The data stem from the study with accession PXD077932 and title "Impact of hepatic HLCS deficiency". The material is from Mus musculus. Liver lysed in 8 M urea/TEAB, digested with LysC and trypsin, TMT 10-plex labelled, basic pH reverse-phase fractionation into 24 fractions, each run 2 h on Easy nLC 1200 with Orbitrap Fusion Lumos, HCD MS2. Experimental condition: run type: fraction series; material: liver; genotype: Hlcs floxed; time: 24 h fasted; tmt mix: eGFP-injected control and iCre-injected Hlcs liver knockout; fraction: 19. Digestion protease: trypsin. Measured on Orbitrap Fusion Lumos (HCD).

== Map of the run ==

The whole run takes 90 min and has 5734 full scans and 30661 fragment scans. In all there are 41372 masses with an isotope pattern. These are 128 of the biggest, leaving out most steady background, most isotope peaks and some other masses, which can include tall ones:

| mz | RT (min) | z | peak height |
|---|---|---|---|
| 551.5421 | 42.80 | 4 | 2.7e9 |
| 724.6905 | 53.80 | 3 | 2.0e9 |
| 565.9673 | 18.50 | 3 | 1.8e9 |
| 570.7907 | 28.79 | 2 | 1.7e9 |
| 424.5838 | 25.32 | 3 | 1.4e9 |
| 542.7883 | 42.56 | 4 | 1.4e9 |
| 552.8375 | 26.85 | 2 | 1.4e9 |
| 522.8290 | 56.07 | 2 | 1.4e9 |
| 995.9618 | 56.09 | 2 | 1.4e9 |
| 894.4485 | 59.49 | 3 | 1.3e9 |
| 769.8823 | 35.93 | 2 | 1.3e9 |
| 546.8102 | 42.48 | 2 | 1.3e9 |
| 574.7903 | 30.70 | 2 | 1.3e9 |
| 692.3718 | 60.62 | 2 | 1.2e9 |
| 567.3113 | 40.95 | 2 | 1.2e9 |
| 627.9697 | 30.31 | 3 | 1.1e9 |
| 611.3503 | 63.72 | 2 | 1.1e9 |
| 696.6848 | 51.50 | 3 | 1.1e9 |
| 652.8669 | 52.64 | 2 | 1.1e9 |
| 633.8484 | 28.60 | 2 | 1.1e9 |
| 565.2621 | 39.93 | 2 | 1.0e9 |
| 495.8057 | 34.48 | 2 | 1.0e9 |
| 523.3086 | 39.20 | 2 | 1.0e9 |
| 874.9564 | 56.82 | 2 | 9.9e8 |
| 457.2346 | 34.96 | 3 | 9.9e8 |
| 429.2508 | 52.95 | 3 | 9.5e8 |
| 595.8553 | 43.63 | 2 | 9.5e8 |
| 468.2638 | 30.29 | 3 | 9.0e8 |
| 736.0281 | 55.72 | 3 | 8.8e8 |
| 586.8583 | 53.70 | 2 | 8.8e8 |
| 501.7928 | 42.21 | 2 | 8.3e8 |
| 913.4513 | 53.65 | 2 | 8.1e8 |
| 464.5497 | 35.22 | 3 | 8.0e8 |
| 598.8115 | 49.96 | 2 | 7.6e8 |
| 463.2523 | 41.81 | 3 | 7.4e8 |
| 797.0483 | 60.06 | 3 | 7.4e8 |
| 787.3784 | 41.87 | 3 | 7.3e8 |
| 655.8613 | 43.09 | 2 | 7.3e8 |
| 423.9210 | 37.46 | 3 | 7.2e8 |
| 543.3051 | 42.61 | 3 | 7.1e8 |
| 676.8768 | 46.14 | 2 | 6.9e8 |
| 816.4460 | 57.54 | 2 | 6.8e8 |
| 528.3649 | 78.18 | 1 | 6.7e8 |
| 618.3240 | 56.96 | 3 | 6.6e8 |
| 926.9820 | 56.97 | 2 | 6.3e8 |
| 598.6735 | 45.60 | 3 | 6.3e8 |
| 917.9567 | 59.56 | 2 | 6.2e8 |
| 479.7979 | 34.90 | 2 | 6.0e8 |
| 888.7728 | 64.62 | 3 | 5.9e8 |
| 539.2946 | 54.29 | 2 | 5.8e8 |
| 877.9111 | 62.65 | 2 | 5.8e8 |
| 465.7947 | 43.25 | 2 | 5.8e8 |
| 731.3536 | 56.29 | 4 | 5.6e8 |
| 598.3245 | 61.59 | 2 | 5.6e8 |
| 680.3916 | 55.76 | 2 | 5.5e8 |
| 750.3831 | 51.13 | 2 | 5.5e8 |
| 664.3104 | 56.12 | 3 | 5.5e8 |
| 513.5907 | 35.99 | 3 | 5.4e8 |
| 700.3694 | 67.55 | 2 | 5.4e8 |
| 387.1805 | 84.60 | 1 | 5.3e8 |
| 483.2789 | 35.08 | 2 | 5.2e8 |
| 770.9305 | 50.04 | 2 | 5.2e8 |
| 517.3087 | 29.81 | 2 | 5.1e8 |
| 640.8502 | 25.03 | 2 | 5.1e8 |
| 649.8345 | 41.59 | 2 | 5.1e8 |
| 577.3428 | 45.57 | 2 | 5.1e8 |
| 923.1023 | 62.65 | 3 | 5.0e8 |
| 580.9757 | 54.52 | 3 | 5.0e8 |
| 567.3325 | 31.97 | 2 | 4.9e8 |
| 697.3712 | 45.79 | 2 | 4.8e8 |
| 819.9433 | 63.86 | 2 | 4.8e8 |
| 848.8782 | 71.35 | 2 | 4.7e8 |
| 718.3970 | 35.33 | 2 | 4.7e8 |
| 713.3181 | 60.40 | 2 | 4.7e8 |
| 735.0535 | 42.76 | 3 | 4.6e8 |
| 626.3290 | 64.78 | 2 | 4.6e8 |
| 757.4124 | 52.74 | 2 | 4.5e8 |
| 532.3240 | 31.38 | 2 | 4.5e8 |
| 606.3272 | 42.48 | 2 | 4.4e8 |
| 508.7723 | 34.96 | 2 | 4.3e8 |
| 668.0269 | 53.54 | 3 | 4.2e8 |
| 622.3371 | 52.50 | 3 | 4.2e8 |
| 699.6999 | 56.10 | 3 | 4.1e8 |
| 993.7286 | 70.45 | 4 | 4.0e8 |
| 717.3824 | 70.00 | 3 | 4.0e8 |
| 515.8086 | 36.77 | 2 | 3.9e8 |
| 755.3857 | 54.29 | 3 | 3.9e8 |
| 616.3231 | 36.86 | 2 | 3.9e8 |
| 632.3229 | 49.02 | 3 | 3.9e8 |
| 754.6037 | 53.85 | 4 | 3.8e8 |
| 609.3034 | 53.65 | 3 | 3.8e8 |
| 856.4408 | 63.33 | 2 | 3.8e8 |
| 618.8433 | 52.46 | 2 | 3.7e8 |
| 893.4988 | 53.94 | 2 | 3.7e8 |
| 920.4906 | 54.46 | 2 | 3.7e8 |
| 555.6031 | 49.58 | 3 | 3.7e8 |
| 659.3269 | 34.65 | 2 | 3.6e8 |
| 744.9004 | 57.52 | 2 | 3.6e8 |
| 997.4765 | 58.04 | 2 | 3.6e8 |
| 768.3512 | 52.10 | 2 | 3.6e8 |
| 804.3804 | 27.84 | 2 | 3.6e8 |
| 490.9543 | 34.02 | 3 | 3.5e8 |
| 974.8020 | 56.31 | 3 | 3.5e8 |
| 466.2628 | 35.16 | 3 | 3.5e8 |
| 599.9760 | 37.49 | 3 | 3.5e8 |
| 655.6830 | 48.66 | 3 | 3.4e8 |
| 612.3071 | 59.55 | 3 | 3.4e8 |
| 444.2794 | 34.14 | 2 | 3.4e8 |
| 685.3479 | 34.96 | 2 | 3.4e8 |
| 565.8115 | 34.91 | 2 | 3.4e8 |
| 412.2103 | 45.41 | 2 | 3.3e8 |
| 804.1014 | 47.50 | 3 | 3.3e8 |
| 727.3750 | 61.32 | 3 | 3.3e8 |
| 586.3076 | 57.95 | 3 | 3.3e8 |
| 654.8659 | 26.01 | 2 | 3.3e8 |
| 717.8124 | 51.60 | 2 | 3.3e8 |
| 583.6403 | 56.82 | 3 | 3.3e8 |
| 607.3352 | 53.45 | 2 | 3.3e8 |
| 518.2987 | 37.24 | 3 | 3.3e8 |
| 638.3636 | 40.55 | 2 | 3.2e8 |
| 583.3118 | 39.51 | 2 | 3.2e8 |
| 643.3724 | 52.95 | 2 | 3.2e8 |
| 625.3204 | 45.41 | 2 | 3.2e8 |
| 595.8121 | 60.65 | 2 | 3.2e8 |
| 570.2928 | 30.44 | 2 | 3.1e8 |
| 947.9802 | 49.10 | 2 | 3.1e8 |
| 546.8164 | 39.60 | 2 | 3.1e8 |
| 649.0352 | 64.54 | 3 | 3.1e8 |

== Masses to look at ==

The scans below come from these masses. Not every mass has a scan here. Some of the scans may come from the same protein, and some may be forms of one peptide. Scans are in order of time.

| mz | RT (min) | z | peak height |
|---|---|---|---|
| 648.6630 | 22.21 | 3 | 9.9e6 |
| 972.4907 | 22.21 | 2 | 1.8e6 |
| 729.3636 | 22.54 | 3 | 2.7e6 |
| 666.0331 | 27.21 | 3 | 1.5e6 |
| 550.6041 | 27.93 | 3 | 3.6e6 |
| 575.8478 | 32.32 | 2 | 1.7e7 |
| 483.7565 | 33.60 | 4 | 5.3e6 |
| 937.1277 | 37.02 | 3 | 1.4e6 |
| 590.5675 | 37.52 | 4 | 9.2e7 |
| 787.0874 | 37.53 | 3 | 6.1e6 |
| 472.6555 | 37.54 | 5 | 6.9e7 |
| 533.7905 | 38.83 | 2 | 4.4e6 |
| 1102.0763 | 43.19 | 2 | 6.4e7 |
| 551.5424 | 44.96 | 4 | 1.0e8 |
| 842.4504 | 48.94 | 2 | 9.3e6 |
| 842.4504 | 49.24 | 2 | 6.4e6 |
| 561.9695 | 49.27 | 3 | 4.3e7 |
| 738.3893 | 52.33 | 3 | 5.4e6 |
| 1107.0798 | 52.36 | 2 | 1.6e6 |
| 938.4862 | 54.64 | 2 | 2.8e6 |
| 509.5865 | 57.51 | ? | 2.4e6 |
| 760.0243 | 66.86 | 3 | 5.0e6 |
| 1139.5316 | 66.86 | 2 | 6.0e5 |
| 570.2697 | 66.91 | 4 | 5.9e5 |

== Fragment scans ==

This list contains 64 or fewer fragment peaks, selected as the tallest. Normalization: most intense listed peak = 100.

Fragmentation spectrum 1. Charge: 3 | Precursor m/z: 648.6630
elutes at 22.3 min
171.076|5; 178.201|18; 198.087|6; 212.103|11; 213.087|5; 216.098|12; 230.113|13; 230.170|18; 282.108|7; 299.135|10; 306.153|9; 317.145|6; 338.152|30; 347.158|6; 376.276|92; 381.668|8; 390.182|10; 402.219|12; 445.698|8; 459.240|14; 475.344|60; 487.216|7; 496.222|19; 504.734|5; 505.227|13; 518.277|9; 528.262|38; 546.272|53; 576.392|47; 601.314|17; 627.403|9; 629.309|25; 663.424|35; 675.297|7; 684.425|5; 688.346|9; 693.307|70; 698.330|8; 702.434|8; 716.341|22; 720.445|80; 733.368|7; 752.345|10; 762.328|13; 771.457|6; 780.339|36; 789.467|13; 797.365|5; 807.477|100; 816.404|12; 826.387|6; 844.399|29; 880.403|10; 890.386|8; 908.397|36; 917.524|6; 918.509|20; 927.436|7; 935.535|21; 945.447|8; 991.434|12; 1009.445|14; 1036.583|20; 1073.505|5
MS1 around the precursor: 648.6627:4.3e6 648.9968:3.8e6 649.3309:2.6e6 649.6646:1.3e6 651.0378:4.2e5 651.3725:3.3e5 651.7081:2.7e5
Matched peaks: 376.276 [y(1) +K[TMT6plex]], 475.344 [y(2) +V], 576.392 [y(3) +T], 663.424 [y(4) +S], 720.445 [y(5) +G], 807.477 [y(6) +S], 935.535 [y(7) +Q], 1036.583 [y(8) +T], 402.219 [b(2) +[TMT6plex]-GD], 459.240 [b(3) +G], 546.272 [b(4) +S], 693.307 [b(5) +M[Oxidation]], 780.339 [b(6) +S], 908.397 [b(7) +Q], 1009.445 [b(8) +T], 702.434 [y(5)-H2O], 789.467 [y(6)-H2O], 917.524 [y(7)-H2O], 918.509 [y(7)-NH3], 528.262 [b(4)-H2O], 629.309 [b(5)-CH4SO], 675.297 [b(5)-H2O], 716.341 [b(6)-CH4SO], 762.328 [b(6)-H2O], 844.399 [b(7)-CH4SO], 890.386 [b(7)-H2O], 945.447 [b(8)-CH4SO], 991.434 [b(8)-H2O], 1073.505 [b(9)-CH4SO], 518.277 [a(4)], 752.345 [a(6)], 880.403 [a(7)], 198.087 [int. SQ-H2O], 212.103 [int. QT-H2O], 216.098 [int. SQ], 230.113 [int. QT], 299.135 [int. SQT-H2O], 317.145 [int. SQT], 230.170 [intact tag]
Best candidate: [TMT6plex]-GDGSM[Oxidation]SQTQSGSTVK[TMT6plex]
ID confidence: 0.99
From: Protease 1 (P15636, Achromobacter lyticus), a common contaminant

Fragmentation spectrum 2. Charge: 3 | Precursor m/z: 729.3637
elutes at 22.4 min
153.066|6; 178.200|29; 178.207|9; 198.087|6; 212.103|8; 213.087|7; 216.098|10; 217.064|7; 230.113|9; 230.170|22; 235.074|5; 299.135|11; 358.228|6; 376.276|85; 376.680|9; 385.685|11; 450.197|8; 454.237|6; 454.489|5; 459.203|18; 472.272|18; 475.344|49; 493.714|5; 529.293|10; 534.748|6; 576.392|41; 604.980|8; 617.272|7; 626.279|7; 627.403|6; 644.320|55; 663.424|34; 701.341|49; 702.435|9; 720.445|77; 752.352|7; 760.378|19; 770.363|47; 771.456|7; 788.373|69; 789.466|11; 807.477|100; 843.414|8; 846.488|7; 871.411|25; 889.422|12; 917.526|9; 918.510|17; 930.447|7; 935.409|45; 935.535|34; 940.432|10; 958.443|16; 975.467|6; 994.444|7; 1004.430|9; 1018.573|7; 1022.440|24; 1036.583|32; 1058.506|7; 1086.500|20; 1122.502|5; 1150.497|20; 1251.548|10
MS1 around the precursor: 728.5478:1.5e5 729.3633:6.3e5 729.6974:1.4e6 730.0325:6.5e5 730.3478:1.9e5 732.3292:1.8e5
Compared with scan 1, this peptide measures about 242.10 Da heavier. Shared peaks include that scan's y(1), y(2), y(3), y(4), y(5), y(6), y(7) and y(8). Shifted by that mass: scan 1's b(2) to 644.320 (b(5) here), b(3) to 701.341 (b(6) here), b(4) to 788.373 (b(7) here), b(5) to 935.409 (b(8) here), b(6) to 1022.440 (b(9) here).
Matched peaks: 376.276 [y(1) +K[TMT6plex]], 475.344 [y(2) +V], 576.392 [y(3) +T], 663.424 [y(4) +S], 720.445 [y(5) +G], 807.477 [y(6) +S], 935.535 [y(7) +Q], 1036.583 [y(8) +T], 358.228 [b(2) +[TMT6plex]-GA], 472.272 [b(3) +N], 529.293 [b(4) +G], 644.320 [b(5) +D], 701.341 [b(6) +G], 788.373 [b(7) +S], 935.409 [b(8) +M[Oxidation]], 1022.440 [b(9) +S], 1150.497 [b(10) +Q], 1251.548 [b(11) +T], 702.435 [y(5)-H2O], 789.466 [y(6)-H2O], 917.526 [y(7)-H2O], 918.510 [y(7)-NH3], 1018.573 [y(8)-H2O], 770.363 [b(7)-H2O], 871.411 [b(8)-CH4SO], 958.443 [b(9)-CH4SO], 1004.430 [b(9)-H2O], 1086.500 [b(10)-CH4SO], 760.378 [a(7)], 994.444 [a(9)], 1122.502 [a(10)], 198.087 [int. SQ-H2O], 212.103 [int. QT-H2O], 216.098 [int. SQ], 217.064 [int. SM[Oxidation]-H2O], 230.113 [int. QT], 235.074 [int. SM[Oxidation]], 230.170 [intact tag]
Best candidate: [TMT6plex]-GANGDGSM[Oxidation]SQTQSGSTVK[TMT6plex]
ID confidence: 0.99
From: Protease 1 (P15636, Achromobacter lyticus), a common contaminant

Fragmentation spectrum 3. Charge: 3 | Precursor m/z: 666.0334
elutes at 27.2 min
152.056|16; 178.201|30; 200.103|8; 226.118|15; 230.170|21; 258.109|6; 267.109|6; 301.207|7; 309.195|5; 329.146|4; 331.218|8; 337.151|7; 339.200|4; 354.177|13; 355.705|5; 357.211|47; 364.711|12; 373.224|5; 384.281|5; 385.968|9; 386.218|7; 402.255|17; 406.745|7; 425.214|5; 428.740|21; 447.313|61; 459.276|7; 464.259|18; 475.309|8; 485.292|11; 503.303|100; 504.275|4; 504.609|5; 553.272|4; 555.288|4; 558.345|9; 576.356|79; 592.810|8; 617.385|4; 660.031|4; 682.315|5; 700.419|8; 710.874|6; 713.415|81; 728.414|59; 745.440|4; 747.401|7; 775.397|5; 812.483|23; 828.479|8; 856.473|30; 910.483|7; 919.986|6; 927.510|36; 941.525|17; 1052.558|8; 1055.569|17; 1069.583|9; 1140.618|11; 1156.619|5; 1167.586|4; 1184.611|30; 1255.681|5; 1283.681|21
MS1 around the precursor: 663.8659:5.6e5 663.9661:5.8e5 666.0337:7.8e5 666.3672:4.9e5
Matched peaks: nothing assigned
Best candidate: none found

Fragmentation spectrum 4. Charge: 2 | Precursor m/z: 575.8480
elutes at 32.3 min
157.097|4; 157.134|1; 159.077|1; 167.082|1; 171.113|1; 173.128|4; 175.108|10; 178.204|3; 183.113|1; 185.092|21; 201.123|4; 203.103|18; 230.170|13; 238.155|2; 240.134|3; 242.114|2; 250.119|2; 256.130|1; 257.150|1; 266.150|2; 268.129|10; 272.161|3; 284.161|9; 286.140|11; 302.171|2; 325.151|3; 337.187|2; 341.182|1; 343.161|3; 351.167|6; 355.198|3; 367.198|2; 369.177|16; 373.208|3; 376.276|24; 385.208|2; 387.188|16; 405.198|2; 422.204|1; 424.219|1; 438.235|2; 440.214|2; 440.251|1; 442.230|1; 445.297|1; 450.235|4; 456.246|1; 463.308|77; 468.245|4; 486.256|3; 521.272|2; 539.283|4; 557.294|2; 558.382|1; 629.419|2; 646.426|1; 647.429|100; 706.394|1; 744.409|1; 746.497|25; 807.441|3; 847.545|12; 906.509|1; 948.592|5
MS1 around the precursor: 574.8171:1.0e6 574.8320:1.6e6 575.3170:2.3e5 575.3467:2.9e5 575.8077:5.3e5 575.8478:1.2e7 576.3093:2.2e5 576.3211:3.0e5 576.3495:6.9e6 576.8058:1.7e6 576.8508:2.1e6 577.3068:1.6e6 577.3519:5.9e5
Matched peaks: 376.276 [y(1) +K[TMT6plex]], 463.308 [y(2) +S], 647.429 [y(4) +AI], 746.497 [y(5) +V], 847.545 [y(6) +T], 948.592 [y(7) +T], 203.103 [b(2) +TT], 405.198 [b(4) +TT], 445.297 [y(2)-H2O], 558.382 [y(3)-H2O], 629.419 [y(4)-H2O], 185.092 [b(2)-H2O], 286.140 [b(3)-H2O], 387.188 [b(4)-H2O], 486.256 [b(5)-H2O], 557.294 [b(6)-H2O], 175.108 [a(2)], 171.113 [int. VA], 173.128 [int. TV-CO], 183.113 [int. TV-H2O], 201.123 [int. TV], 272.161 [int. TVA], 284.161 [int. TTV-H2O], 302.171 [int. TTV], 373.208 [int. TTVA], 230.170 [intact tag]
Best candidate: TTTTVAISK[TMT6plex]
ID confidence: 0.99
From: Diphosphomevalonate decarboxylase (Mvd, Q99JF5)

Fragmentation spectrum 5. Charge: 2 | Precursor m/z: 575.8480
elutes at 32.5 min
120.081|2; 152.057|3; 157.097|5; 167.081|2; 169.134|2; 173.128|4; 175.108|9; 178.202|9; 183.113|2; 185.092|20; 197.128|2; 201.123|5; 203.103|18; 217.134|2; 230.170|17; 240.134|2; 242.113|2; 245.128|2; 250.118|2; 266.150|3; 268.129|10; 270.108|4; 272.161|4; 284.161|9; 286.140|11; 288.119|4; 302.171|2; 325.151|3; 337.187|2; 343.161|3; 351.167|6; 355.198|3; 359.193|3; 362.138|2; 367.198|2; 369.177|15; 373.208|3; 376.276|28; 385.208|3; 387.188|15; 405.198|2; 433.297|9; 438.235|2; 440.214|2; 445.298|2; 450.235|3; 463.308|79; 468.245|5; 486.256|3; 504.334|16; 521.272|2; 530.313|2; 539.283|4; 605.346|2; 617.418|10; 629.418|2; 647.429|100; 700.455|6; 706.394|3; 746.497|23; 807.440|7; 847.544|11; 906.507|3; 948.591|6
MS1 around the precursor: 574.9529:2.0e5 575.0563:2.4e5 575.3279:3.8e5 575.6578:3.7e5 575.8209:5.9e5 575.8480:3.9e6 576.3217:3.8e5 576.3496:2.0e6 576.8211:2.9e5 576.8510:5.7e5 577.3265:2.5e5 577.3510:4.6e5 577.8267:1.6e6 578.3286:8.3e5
Same precursor as scan 4 and at about the same time. Recurring here: scan 4's b(2), b(4), y(1), y(2), y(4), y(5), y(6) and y(7).
Matched peaks: 376.276 [y(1) +K[TMT6plex]], 463.308 [y(2) +S], 647.429 [y(4) +AI], 746.497 [y(5) +V], 847.544 [y(6) +T], 948.591 [y(7) +T], 203.103 [b(2) +TT], 405.198 [b(4) +TT], 445.298 [y(2)-H2O], 629.418 [y(4)-H2O], 185.092 [b(2)-H2O], 286.140 [b(3)-H2O], 387.188 [b(4)-H2O], 486.256 [b(5)-H2O], 175.108 [a(2)], 173.128 [int. TV-CO], 183.113 [int. TV-H2O], 201.123 [int. TV], 272.161 [int. TVA], 284.161 [int. TTV-H2O], 302.171 [int. TTV], 373.208 [int. TTVA], 230.170 [intact tag]
Best candidate: TTTTVAISK[TMT6plex]
ID confidence: 0.99
From: Diphosphomevalonate decarboxylase (Mvd, Q99JF5)

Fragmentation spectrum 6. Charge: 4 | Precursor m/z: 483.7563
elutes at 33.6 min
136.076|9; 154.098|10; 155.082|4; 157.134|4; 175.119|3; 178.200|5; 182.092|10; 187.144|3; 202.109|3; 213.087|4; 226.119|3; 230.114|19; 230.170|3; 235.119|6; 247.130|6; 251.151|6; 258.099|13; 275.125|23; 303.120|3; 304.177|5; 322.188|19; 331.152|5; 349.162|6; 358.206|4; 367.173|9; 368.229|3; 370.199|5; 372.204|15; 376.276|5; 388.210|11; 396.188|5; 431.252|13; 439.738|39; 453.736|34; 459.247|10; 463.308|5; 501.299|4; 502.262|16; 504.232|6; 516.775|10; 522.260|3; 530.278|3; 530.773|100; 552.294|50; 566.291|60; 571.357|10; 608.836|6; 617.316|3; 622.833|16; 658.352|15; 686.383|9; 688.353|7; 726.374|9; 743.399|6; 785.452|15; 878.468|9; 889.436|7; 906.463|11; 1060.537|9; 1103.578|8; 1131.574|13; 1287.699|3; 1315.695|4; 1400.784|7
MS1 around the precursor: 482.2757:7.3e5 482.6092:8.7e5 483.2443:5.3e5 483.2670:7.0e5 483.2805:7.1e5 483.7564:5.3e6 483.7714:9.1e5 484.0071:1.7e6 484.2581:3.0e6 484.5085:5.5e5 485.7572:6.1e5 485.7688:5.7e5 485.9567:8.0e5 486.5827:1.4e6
Matched peaks: 230.114 [y(2) +PN], 367.173 [y(3) +H], 504.232 [y(4) +H], 617.316 [y(5) +I], 688.353 [y(6) +A], 501.299 [b(2) +[TMT6plex]-RD], 251.151 [b(2) 2+], 743.399 [b(4) +QN], 372.204 [b(4) 2+], 906.463 [b(5) +Y], 453.736 [b(5) 2+], 502.262 [b(6) 2+ +P], 1060.537 [b(7) +G], 530.773 [b(7) 2+], 1131.574 [b(8) +A], 566.291 [b(8) 2+], 622.833 [b(9) 2+ +I], 1315.695 [b(10) +A], 658.352 [b(10) 2+], 213.087 [y(2)-NH3], 349.162 [y(3)-H2O], 726.374 [b(4)-NH3], 889.436 [b(5)-NH3], 522.260 [b(7)-NH3 2+], 878.468 [a(5)], 1103.578 [a(8)], 1287.699 [a(10)], 155.082 [int. PG], 226.119 [int. PGA], 235.119 [int. HP], 247.130 [int. HH-CO], 275.125 [int. HH], 322.188 [int. AIH], 388.210 [int. IHH], 459.247 [int. AIHH], 136.076 [immonium Y], 230.170 [intact tag]
Best candidate: [TMT6plex]-RDQNYPGAIAIHHPN
ID confidence: 0.99
From: Protease 1 (P15636, Achromobacter lyticus), a common contaminant

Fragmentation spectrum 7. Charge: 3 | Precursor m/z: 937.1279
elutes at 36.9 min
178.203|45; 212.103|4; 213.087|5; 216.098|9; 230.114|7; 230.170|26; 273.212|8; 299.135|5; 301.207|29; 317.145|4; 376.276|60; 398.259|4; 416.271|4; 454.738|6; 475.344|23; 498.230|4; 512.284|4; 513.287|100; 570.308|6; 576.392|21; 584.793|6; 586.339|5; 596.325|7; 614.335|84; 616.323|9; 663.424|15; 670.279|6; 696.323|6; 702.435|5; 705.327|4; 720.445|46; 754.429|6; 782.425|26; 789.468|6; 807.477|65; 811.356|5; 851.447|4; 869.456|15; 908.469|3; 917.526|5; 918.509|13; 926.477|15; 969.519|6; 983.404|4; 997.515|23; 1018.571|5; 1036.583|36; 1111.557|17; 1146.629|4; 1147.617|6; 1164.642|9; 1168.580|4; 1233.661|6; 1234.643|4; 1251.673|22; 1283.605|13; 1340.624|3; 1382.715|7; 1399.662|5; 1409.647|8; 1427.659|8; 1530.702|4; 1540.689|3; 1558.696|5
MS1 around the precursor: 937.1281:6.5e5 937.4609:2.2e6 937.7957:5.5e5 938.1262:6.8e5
Relative to scan 2, this peptide measures about 623.29 Da heavier. Shared peaks include scan 2's y(1), y(2), y(3), y(4), y(5), y(6) and y(8). Shifted by that mass: that scan's b(8) to 1558.696 (b(15) here).
Matched peaks: 376.276 [y(1) +K[TMT6plex]], 475.344 [y(2) +V], 576.392 [y(3) +T], 663.424 [y(4) +S], 720.445 [y(5) +G], 807.477 [y(6) +S], 1036.583 [y(8) +TQ], 1164.642 [y(9) +Q], 1251.673 [y(10) +S], 1382.715 [y(11) +M], 301.207 [b(1) +[TMT6plex]-A], 398.259 [b(2) +P], 513.287 [b(3) +N[Deamidated]], 614.335 [b(4) +T], 782.425 [b(6) +PA], 869.456 [b(7) +S], 926.477 [b(8) +G], 997.515 [b(9) +A], 1111.557 [b(10) +N], 1168.580 [b(11) +G], 1283.605 [b(12) +D], 1340.624 [b(13) +G], 1427.659 [b(14) +S], 1558.696 [b(15) +M], 702.435 [y(5)-H2O], 789.468 [y(6)-H2O], 917.526 [y(7)-H2O], 918.509 [y(7)-NH3], 1018.571 [y(8)-H2O], 1146.629 [y(9)-H2O], 1147.617 [y(9)-NH3], 1233.661 [y(10)-H2O], 1234.643 [y(10)-NH3], 596.325 [b(4)-H2O], 851.447 [b(7)-H2O], 908.469 [b(8)-H2O], 1409.647 [b(14)-H2O], 1540.689 [b(15)-H2O], 273.212 [a(1)], 586.339 [a(4)], 754.429 [a(6)], 969.519 [a(9)], 1399.662 [a(14)], 1530.702 [a(15)], 212.103 [int. QT-H2O], 213.087 [int. PN[Deamidated]], 216.098 [int. SQ], 230.114 [int. QT], 299.135 [int. SQT-H2O], 317.145 [int. SQT], 498.230 [int. PASGAN], 230.170 [intact tag]
Best candidate: [TMT6plex]-APN[Deamidated]TPASGANGDGSMSQTQSGSTVK[TMT6plex]
ID confidence: 0.99
From: Protease 1 (P15636, Achromobacter lyticus), a common contaminant

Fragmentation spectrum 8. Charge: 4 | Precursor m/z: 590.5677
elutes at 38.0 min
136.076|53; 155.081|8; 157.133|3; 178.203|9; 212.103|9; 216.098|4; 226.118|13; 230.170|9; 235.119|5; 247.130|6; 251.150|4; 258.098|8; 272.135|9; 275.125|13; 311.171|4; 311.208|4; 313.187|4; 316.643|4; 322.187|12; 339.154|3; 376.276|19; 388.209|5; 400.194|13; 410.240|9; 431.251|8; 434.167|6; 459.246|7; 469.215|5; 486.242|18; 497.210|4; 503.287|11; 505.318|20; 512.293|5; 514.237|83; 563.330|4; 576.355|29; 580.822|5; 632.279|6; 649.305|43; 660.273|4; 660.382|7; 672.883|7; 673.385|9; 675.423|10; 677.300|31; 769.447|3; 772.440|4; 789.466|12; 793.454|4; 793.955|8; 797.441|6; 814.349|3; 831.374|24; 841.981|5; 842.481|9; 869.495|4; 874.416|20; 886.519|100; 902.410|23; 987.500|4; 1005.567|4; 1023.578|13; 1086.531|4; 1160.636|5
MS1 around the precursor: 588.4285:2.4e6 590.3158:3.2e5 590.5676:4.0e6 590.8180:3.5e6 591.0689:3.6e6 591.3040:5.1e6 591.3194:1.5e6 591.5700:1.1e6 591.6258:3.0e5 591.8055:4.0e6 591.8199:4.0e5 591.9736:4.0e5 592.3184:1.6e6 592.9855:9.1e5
Matched peaks: 376.276 [y(1) +K[TMT6plex]], 505.318 [y(2) +E], 576.355 [y(3) +A], 675.423 [y(4) +V], 789.466 [y(5) +N], 886.519 [y(6) +P], 1023.578 [y(7) +H], 512.293 [y(7) 2+], 1160.636 [y(8) +H], 580.822 [y(8) 2+], 672.883 [y(10) 2+ +AI], 793.454 [y(13) 2+ +GAI], 841.981 [y(14) 2+ +P], 272.135 [b(2) +RD], 400.194 [b(3) +Q], 514.237 [b(4) +N], 677.300 [b(5) +Y], 339.154 [b(5) 2+], 831.374 [b(7) +PG], 902.410 [b(8) +A], 1086.531 [b(10) +IA], 772.440 [y(5)-NH3], 869.495 [y(6)-NH3], 1005.567 [y(7)-H2O], 503.287 [y(7)-H2O 2+], 497.210 [b(4)-NH3], 660.273 [b(5)-NH3], 814.349 [b(7)-NH3], 486.242 [a(4)], 649.305 [a(5)], 874.416 [a(8)], 155.081 [int. PG], 212.103 [int. PN], 226.118 [int. PGA], 235.119 [int. HP], 247.130 [int. HH-CO], 251.150 [int. IH], 275.125 [int. HH], 311.171 [int. PNV], 313.187 [int. GAIA], 322.187 [int. AIH], 388.209 [int. IHH], 410.240 [int. PGAIA], 459.246 [int. AIHH], 136.076 [immonium Y], 230.170 [intact tag], 673.385 [y(10) 2+ M+1], 793.955 [y(13) 2+ M+1], 842.481 [y(14) 2+ M+1]
Best candidate: RDQNYPGAIAIHHPNVAEK[TMT6plex]
ID confidence: 0.99
From: Protease 1 (P15636, Achromobacter lyticus), a common contaminant

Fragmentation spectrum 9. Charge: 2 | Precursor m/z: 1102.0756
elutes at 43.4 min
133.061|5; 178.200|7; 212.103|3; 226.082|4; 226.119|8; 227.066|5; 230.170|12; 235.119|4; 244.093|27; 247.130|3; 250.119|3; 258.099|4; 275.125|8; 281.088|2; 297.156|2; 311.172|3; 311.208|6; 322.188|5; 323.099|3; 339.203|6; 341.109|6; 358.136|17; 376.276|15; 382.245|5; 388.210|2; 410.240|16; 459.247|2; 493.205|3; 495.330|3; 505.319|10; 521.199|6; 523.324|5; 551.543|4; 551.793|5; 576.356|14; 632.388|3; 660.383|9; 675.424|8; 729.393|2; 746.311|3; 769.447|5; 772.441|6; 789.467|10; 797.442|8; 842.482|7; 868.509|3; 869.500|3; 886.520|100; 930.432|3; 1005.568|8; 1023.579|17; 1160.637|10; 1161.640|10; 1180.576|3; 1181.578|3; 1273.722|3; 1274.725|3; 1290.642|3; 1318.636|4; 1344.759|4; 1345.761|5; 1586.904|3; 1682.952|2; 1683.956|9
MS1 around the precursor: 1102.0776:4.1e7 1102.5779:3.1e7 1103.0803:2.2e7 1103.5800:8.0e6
Against scan 8, this peptide measures about 156.11 Da lighter. The peaks in common include scan 8's y(1), y(2), y(3), y(4), y(5), y(6), y(7) and y(8). Moved by the same mass: scan 8's b(3) to 244.093 (b(2) here), b(4) to 358.136 (b(3) here), b(5) to 521.199 (b(4) here), b(8) to 746.311 (b(7) here), b(10) to 930.432 (b(9) here).
Matched peaks: 376.276 [y(1) +K[TMT6plex]], 505.319 [y(2) +E], 576.356 [y(3) +A], 675.424 [y(4) +V], 789.467 [y(5) +N], 886.520 [y(6) +P], 1023.579 [y(7) +H], 1160.637 [y(8) +H], 1273.722 [y(9) +I], 1344.759 [y(10) +A], 1682.952 [y(14)], 244.093 [b(2) +DQ], 358.136 [b(3) +N], 521.199 [b(4) +Y], 746.311 [b(7) +PGA], 930.432 [b(9) +IA], 1180.576 [b(11) +IH], 772.441 [y(5)-NH3], 868.509 [y(6)-H2O], 869.500 [y(6)-NH3], 1005.568 [y(7)-H2O], 226.082 [b(2)-H2O], 227.066 [b(2)-NH3], 341.109 [b(3)-NH3], 493.205 [a(4)], 212.103 [int. PN], 226.119 [int. PGA], 235.119 [int. HP], 247.130 [int. HH-CO], 275.125 [int. HH], 311.172 [int. PNV], 322.188 [int. AIH], 339.203 [int. PGAI], 388.210 [int. IHH], 410.240 [int. PGAIA], 459.247 [int. AIHH], 523.324 [int. PGAIAI], 230.170 [intact tag], 1161.640 [y(8) M+1], 1181.578 [b(11) M+1], 1274.725 [y(9) M+1], 1345.761 [y(10) M+1]
Best candidate: DQNYPGAIAIHHPNVAEK[TMT6plex]
ID confidence: 0.99
From: Protease 1 (P15636, Achromobacter lyticus), a common contaminant

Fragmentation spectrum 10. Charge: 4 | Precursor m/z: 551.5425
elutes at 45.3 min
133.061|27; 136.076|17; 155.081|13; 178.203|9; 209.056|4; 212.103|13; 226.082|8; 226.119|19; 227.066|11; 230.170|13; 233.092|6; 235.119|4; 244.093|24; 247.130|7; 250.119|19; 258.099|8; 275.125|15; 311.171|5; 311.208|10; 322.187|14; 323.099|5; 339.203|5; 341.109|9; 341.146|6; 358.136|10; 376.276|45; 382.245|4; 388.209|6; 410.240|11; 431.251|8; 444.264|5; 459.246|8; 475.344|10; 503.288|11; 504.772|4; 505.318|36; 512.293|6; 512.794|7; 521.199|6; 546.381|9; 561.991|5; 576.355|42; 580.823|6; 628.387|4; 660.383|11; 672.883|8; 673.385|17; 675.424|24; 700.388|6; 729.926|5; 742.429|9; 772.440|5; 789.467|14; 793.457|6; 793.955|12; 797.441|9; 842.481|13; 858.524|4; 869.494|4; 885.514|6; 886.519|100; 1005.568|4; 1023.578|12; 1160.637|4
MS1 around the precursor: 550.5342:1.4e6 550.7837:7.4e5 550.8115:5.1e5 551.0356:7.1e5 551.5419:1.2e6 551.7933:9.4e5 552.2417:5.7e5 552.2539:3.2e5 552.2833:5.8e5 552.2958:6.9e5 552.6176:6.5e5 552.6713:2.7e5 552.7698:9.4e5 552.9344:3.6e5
The same neutral mass as scan 9, in a different charge state, but 2 min later. The peaks in common include that scan's y(1), y(2), y(3), y(4), y(5), y(6), y(7) and y(8).
Matched peaks: 376.276 [y(1) +K[TMT6plex]], 505.318 [y(2) +E], 576.355 [y(3) +A], 675.424 [y(4) +V], 789.467 [y(5) +N], 886.519 [y(6) +P], 1023.578 [y(7) +H], 512.293 [y(7) 2+], 1160.637 [y(8) +H], 580.823 [y(8) 2+], 672.883 [y(10) 2+ +AI], 793.457 [y(13) 2+ +GAI], 244.093 [b(2) +DQ], 358.136 [b(3) +N], 521.199 [b(4) +Y], 772.440 [y(5)-NH3], 869.494 [y(6)-NH3], 1005.568 [y(7)-H2O], 503.288 [y(7)-H2O 2+], 226.082 [b(2)-H2O], 227.066 [b(2)-NH3], 341.109 [b(3)-NH3], 155.081 [int. PG], 212.103 [int. PN], 226.119 [int. PGA], 235.119 [int. HP], 247.130 [int. HH-CO], 275.125 [int. HH], 311.171 [int. PNV], 322.187 [int. AIH], 339.203 [int. PGAI], 388.209 [int. IHH], 410.240 [int. PGAIA], 459.246 [int. AIHH], 136.076 [immonium Y], 230.170 [intact tag], 512.794 [y(7) 2+ M+1]
Best candidate: DQNYPGAIAIHHPNVAEK[TMT6plex]
ID confidence: 0.99
From: Protease 1 (P15636, Achromobacter lyticus), a common contaminant

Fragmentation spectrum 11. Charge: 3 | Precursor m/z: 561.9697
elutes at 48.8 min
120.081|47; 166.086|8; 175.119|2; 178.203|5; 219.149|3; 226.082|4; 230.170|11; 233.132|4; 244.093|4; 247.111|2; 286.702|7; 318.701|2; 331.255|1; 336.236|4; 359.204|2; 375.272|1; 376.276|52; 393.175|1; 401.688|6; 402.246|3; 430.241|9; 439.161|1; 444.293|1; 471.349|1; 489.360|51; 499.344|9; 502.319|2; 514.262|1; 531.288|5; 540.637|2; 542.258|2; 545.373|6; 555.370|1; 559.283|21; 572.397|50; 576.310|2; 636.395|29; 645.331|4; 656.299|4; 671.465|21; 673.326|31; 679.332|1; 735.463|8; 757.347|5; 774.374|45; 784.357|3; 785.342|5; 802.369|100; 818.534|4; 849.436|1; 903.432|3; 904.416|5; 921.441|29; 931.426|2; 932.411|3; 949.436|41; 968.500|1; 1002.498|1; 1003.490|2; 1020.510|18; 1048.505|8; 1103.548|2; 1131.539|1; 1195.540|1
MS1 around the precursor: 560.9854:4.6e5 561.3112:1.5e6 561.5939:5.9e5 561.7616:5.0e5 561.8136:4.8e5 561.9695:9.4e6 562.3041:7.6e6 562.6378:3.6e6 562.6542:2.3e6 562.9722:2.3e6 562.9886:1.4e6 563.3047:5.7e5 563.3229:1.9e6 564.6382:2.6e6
Matched peaks: 376.276 [y(1) +K[TMT6plex]], 489.360 [y(2) +L], 636.395 [y(3) +M[Oxidation]], 318.701 [y(3) 2+], 735.463 [y(4) +V], 359.204 [b(3) +RTT], 430.241 [b(4) +A], 559.283 [b(5) +E], 673.326 [b(6) +N], 802.369 [b(7) +E], 401.688 [b(7) 2+], 949.436 [b(8) +F], 1048.505 [b(9) +V], 1195.540 [b(10) +M[Oxidation]], 471.349 [y(2)-H2O], 572.397 [y(3)-CH4SO], 286.702 [y(3)-CH4SO 2+], 671.465 [y(4)-CH4SO], 818.534 [y(5)-CH4SO], 542.258 [b(5)-NH3], 656.299 [b(6)-NH3], 784.357 [b(7)-H2O], 785.342 [b(7)-NH3], 393.175 [b(7)-NH3 2+], 931.426 [b(8)-H2O], 932.411 [b(8)-NH3], 1131.539 [b(10)-CH4SO], 402.246 [a(4)], 531.288 [a(5)], 645.331 [a(6)], 774.374 [a(7)], 921.441 [a(8)], 1020.510 [a(9)], 540.637 [precursor-CH4SO 3+], 226.082 [int. EN-H2O], 244.093 [int. EN], 247.111 [int. VM[Oxidation]], 120.081 [immonium F], 230.170 [intact tag]
Best candidate: RTTAENEFVM[Oxidation]LK[TMT6plex]
ID confidence: 0.99
From: Keratin, type II cytoskeletal 5 (Krt5, Q922U2) (or a close relative), a common contaminant

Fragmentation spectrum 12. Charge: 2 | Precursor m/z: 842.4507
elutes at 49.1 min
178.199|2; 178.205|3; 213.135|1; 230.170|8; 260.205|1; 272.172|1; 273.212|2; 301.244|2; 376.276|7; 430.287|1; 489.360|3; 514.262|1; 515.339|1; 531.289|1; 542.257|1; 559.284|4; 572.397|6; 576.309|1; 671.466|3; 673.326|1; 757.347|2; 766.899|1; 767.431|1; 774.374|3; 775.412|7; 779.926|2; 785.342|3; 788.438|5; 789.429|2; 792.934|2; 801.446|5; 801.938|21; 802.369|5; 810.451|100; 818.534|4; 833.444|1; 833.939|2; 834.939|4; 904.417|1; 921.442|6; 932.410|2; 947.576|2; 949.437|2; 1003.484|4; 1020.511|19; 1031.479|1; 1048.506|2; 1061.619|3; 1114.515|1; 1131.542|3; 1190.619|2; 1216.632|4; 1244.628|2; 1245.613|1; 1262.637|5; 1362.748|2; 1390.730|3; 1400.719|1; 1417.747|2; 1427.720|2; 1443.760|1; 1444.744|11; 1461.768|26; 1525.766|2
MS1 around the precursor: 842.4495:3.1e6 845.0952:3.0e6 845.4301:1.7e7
Same neutral mass as scan 11, at another charge and at about the same time. Shared peaks include scan 11's b(5), b(6), b(7), b(8), b(9), y(1) and y(2).
Matched peaks: 376.276 [y(1) +K[TMT6plex]], 489.360 [y(2) +L], 559.284 [b(5)], 673.326 [b(6) +N], 802.369 [b(7) +E], 949.437 [b(8) +F], 1048.506 [b(9) +V], 572.397 [y(3)-CH4SO], 671.466 [y(4)-CH4SO], 818.534 [y(5)-CH4SO], 947.576 [y(6)-CH4SO], 1061.619 [y(7)-CH4SO], 1362.748 [y(10)-CH4SO], 542.257 [b(5)-NH3], 785.342 [b(7)-NH3], 932.410 [b(8)-NH3], 1031.479 [b(9)-NH3], 1131.542 [b(10)-CH4SO], 1244.628 [b(11)-CH4SO], 531.289 [a(5)], 774.374 [a(7)], 921.442 [a(8)], 1020.511 [a(9)], 810.451 [precursor-CH4SO 2+], 833.444 [precursor-H2O 2+], 833.939 [precursor-NH3 2+], 230.170 [intact tag]
Best candidate: RTTAENEFVM[Oxidation]LK[TMT6plex]
ID confidence: 0.90
From: Keratin, type II cytoskeletal 5 (Krt5, Q922U2) (or a close relative), a common contaminant

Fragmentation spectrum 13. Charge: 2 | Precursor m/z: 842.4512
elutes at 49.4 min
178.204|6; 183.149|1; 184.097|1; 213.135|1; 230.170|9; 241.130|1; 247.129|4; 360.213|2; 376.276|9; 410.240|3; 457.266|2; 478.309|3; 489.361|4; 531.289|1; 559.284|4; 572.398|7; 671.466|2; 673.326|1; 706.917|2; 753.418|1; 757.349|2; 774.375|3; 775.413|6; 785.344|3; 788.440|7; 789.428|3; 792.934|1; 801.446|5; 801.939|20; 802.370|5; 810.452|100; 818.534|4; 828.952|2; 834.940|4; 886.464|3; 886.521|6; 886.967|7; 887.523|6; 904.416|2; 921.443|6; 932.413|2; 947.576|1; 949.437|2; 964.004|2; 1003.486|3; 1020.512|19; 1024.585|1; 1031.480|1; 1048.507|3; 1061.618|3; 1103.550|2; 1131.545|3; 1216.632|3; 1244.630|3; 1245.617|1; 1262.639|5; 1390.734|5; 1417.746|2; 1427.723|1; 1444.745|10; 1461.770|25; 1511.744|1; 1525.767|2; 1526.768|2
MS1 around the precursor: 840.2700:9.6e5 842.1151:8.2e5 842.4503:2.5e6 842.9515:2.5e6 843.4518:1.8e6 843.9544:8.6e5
The same neutral mass as scan 11, in a different charge state. The peaks in common include that scan's b(5), b(6), b(7), b(8), b(9), y(1) and y(2).
Matched peaks: 376.276 [y(1) +K[TMT6plex]], 489.361 [y(2) +L], 559.284 [b(5)], 673.326 [b(6) +N], 802.370 [b(7) +E], 949.437 [b(8) +F], 1048.507 [b(9) +V], 572.398 [y(3)-CH4SO], 671.466 [y(4)-CH4SO], 818.534 [y(5)-CH4SO], 947.576 [y(6)-CH4SO], 1061.618 [y(7)-CH4SO], 241.130 [b(2)-NH3], 785.344 [b(7)-NH3], 932.413 [b(8)-NH3], 1031.480 [b(9)-NH3], 1131.545 [b(10)-CH4SO], 1244.630 [b(11)-CH4SO], 531.289 [a(5)], 774.375 [a(7)], 921.443 [a(8)], 1020.512 [a(9)], 810.452 [precursor-CH4SO 2+], 230.170 [intact tag]
Best candidate: RTTAENEFVM[Oxidation]LK[TMT6plex]
ID confidence: 0.90
From: Keratin, type II cytoskeletal 5 (Krt5, Q922U2) (or a close relative), a common contaminant

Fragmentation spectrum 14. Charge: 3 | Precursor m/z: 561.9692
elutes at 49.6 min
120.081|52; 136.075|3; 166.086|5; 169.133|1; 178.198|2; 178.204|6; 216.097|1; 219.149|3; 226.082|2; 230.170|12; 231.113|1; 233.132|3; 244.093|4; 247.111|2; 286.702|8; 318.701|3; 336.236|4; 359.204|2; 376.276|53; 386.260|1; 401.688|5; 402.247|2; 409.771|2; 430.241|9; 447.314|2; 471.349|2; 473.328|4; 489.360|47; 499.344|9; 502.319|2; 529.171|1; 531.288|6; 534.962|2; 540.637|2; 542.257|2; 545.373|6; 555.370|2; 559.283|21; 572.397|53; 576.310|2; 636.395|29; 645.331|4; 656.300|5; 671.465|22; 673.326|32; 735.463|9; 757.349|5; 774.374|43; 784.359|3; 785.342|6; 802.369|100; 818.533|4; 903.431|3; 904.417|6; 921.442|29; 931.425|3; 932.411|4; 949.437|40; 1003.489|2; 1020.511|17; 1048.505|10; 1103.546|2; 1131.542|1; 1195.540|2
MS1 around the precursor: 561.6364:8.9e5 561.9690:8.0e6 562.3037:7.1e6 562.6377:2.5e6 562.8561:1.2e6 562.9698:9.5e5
Same neutral mass as scan 12, in a different charge state and at about the same time. Recurring here: that scan's b(5), b(6), b(7), b(8), b(9), y(1) and y(2).
Matched peaks: 376.276 [y(1) +K[TMT6plex]], 489.360 [y(2) +L], 636.395 [y(3) +M[Oxidation]], 318.701 [y(3) 2+], 735.463 [y(4) +V], 359.204 [b(3) +RTT], 430.241 [b(4) +A], 559.283 [b(5) +E], 673.326 [b(6) +N], 802.369 [b(7) +E], 401.688 [b(7) 2+], 949.437 [b(8) +F], 1048.505 [b(9) +V], 1195.540 [b(10) +M[Oxidation]], 471.349 [y(2)-H2O], 572.397 [y(3)-CH4SO], 286.702 [y(3)-CH4SO 2+], 671.465 [y(4)-CH4SO], 818.533 [y(5)-CH4SO], 542.257 [b(5)-NH3], 656.300 [b(6)-NH3], 784.359 [b(7)-H2O], 785.342 [b(7)-NH3], 931.425 [b(8)-H2O], 932.411 [b(8)-NH3], 1131.542 [b(10)-CH4SO], 402.247 [a(4)], 531.288 [a(5)], 645.331 [a(6)], 774.374 [a(7)], 921.442 [a(8)], 1020.511 [a(9)], 540.637 [precursor-CH4SO 3+], 216.097 [int. EN-CO], 226.082 [int. EN-H2O], 244.093 [int. EN], 247.111 [int. VM[Oxidation]], 120.081 [immonium F], 230.170 [intact tag]
Best candidate: RTTAENEFVM[Oxidation]LK[TMT6plex]
ID confidence: 0.99
From: Keratin, type II cytoskeletal 5 (Krt5, Q922U2) (or a close relative), a common contaminant

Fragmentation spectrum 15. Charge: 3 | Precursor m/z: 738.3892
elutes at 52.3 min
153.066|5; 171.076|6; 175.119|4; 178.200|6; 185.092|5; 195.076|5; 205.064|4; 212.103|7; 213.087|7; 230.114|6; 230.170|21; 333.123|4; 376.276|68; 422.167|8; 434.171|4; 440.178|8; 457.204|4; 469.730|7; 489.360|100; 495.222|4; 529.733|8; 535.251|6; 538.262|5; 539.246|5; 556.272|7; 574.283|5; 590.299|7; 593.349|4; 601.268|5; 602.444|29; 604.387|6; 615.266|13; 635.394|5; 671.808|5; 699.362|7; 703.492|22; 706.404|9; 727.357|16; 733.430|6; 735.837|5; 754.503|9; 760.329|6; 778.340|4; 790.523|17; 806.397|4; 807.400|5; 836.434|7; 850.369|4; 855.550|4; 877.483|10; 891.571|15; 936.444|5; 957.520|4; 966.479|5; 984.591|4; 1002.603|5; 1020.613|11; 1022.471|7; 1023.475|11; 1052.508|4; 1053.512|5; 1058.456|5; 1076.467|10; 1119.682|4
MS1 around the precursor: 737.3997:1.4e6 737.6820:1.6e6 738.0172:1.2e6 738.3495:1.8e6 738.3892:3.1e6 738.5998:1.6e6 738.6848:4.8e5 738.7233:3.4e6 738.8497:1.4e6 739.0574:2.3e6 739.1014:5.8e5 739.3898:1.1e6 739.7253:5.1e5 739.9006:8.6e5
Matched peaks: 376.276 [y(1) +K[TMT6plex]], 489.360 [y(2) +L], 602.444 [y(3) +L], 703.492 [y(4) +T], 790.523 [y(5) +S], 891.571 [y(6) +T], 1020.613 [y(7) +E], 1119.682 [y(8) +V], 230.114 [b(2) +QT], 574.283 [b(6)], 778.340 [b(8) +GM[Oxidation]], 1002.603 [y(7)-H2O], 212.103 [b(2)-H2O], 213.087 [b(2)-NH3], 457.204 [b(5)-H2O], 556.272 [b(6)-H2O], 760.329 [b(8)-H2O], 1076.467 [b(11)-H2O], 205.064 [int. GM[Oxidation]], 333.123 [int. GM[Oxidation]Q], 434.171 [int. GM[Oxidation]QT], 230.170 [intact tag]
Best candidate: QTGSTVGM[Oxidation]QTSVETSTLLK[TMT6plex]
ID confidence: 0.99
From: Diphosphomevalonate decarboxylase (Mvd, Q99JF5)

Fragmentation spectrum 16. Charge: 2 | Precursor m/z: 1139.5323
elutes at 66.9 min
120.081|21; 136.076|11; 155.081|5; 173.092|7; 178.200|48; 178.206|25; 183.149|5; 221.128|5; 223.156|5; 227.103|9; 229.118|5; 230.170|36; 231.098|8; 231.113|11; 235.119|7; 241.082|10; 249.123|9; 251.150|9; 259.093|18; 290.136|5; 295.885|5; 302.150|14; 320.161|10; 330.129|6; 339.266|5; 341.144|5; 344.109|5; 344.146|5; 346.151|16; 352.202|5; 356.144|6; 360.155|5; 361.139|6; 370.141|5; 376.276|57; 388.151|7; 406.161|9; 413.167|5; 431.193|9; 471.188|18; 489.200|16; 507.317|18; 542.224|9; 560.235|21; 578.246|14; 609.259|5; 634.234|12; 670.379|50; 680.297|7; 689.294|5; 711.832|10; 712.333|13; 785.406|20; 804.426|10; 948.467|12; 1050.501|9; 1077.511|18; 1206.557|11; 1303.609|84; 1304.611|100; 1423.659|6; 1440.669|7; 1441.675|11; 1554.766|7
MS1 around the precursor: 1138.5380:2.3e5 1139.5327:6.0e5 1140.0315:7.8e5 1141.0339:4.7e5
Matched peaks: 376.276 [y(1) +K[TMT6plex]], 507.317 [y(2) +M], 670.379 [y(3) +Y], 785.406 [y(4) +D], 948.467 [y(5) +Y], 1077.511 [y(6) +E], 1206.557 [y(7) +E], 1303.609 [y(8) +P], 1440.669 [y(9) +H], 259.093 [b(2) +EE], 406.161 [b(3) +F], 578.246 [b(5) +TA], 711.832 [y(9)-H2O 2+], 241.082 [b(2)-H2O], 388.151 [b(3)-H2O], 489.200 [b(4)-H2O], 560.235 [b(5)-H2O], 231.098 [a(2)], 155.081 [int. TA-H2O], 173.092 [int. TA], 221.128 [int. FT-CO], 223.156 [int. LH-CO], 227.103 [int. PE], 231.113 [int. FT-H2O], 235.119 [int. HP], 249.123 [int. FT], 251.150 [int. LH], 302.150 [int. FTA-H2O], 320.161 [int. FTA], 356.144 [int. PEE], 634.234 [int. PEEYD], 120.081 [immonium F], 136.076 [immonium Y], 230.170 [intact tag], 712.333 [y(9)-H2O 2+ M+1], 1304.611 [y(8) M+1], 1441.675 [y(9) M+1]
Best candidate: EEFTAFLHPEEYDYMK[TMT6plex]
ID confidence: 0.99
From: Calumenin (Calu, O35887)

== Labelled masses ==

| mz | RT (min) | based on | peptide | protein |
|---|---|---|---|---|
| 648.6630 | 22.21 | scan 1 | [TMT6plex]-GDGSM[Oxidation]SQTQSGSTVK[TMT6plex] | Protease 1 (P15636) of Achromobacter lyticus, a contaminant |
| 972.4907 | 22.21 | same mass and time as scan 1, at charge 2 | [TMT6plex]-GDGSM[Oxidation]SQTQSGSTVK[TMT6plex] | Protease 1 (P15636) of Achromobacter lyticus, a contaminant |
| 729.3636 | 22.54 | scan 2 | [TMT6plex]-GANGDGSM[Oxidation]SQTQSGSTVK[TMT6plex] | Protease 1 (P15636) of Achromobacter lyticus, a contaminant |
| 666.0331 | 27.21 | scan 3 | no label | - |
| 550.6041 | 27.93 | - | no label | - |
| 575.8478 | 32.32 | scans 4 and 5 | TTTTVAISK[TMT6plex] | Mvd |
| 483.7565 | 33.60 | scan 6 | [TMT6plex]-RDQNYPGAIAIHHPN | Protease 1 (P15636) of Achromobacter lyticus, a contaminant |
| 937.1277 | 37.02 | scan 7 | [TMT6plex]-APN[Deamidated]TPASGANGDGSMSQTQSGSTVK[TMT6plex] | Protease 1 (P15636) of Achromobacter lyticus, a contaminant |
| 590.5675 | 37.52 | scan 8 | RDQNYPGAIAIHHPNVAEK[TMT6plex] | Protease 1 (P15636) of Achromobacter lyticus, a contaminant |
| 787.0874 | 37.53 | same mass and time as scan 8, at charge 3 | RDQNYPGAIAIHHPNVAEK[TMT6plex] | Protease 1 (P15636) of Achromobacter lyticus, a contaminant |
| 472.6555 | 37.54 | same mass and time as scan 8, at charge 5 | RDQNYPGAIAIHHPNVAEK[TMT6plex] | Protease 1 (P15636) of Achromobacter lyticus, a contaminant |
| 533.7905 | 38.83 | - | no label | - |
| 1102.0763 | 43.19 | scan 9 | DQNYPGAIAIHHPNVAEK[TMT6plex] | Protease 1 (P15636) of Achromobacter lyticus, a contaminant |
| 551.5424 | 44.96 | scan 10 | DQNYPGAIAIHHPNVAEK[TMT6plex] | Protease 1 (P15636) of Achromobacter lyticus, a contaminant |
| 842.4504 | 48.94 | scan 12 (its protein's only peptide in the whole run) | RTTAENEFVM[Oxidation]LK[TMT6plex] | Krt5 (or a close relative), a contaminant (rests on one peptide) |
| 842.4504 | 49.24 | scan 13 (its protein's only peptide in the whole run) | RTTAENEFVM[Oxidation]LK[TMT6plex] | Krt5 (or a close relative), a contaminant (rests on one peptide) |
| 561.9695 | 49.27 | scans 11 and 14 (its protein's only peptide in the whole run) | RTTAENEFVM[Oxidation]LK[TMT6plex] | Krt5 (or a close relative), a contaminant (rests on one peptide) |
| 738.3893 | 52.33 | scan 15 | QTGSTVGM[Oxidation]QTSVETSTLLK[TMT6plex] | Mvd |
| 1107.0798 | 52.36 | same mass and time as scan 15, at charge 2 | QTGSTVGM[Oxidation]QTSVETSTLLK[TMT6plex] | Mvd |
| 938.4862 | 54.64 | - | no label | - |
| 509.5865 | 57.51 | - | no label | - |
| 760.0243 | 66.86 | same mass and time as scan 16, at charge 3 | EEFTAFLHPEEYDYMK[TMT6plex] | Calu |
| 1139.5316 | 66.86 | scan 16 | EEFTAFLHPEEYDYMK[TMT6plex] | Calu |
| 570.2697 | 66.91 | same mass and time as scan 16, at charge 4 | EEFTAFLHPEEYDYMK[TMT6plex] | Calu |

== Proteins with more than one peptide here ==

- Scans 1, 2, 6, 7, 8, 9 and 10: 6 peptides of Protease 1 (P15636, Achromobacter lyticus), a common contaminant. These scans cover residues 287-311 and 342-360 of its 653 residues.
- Scans 4, 5 and 15: 2 peptides of Diphosphomevalonate decarboxylase (Mvd, Q99JF5). These scans cover residues 51-59 and 209-227 of its 401 residues.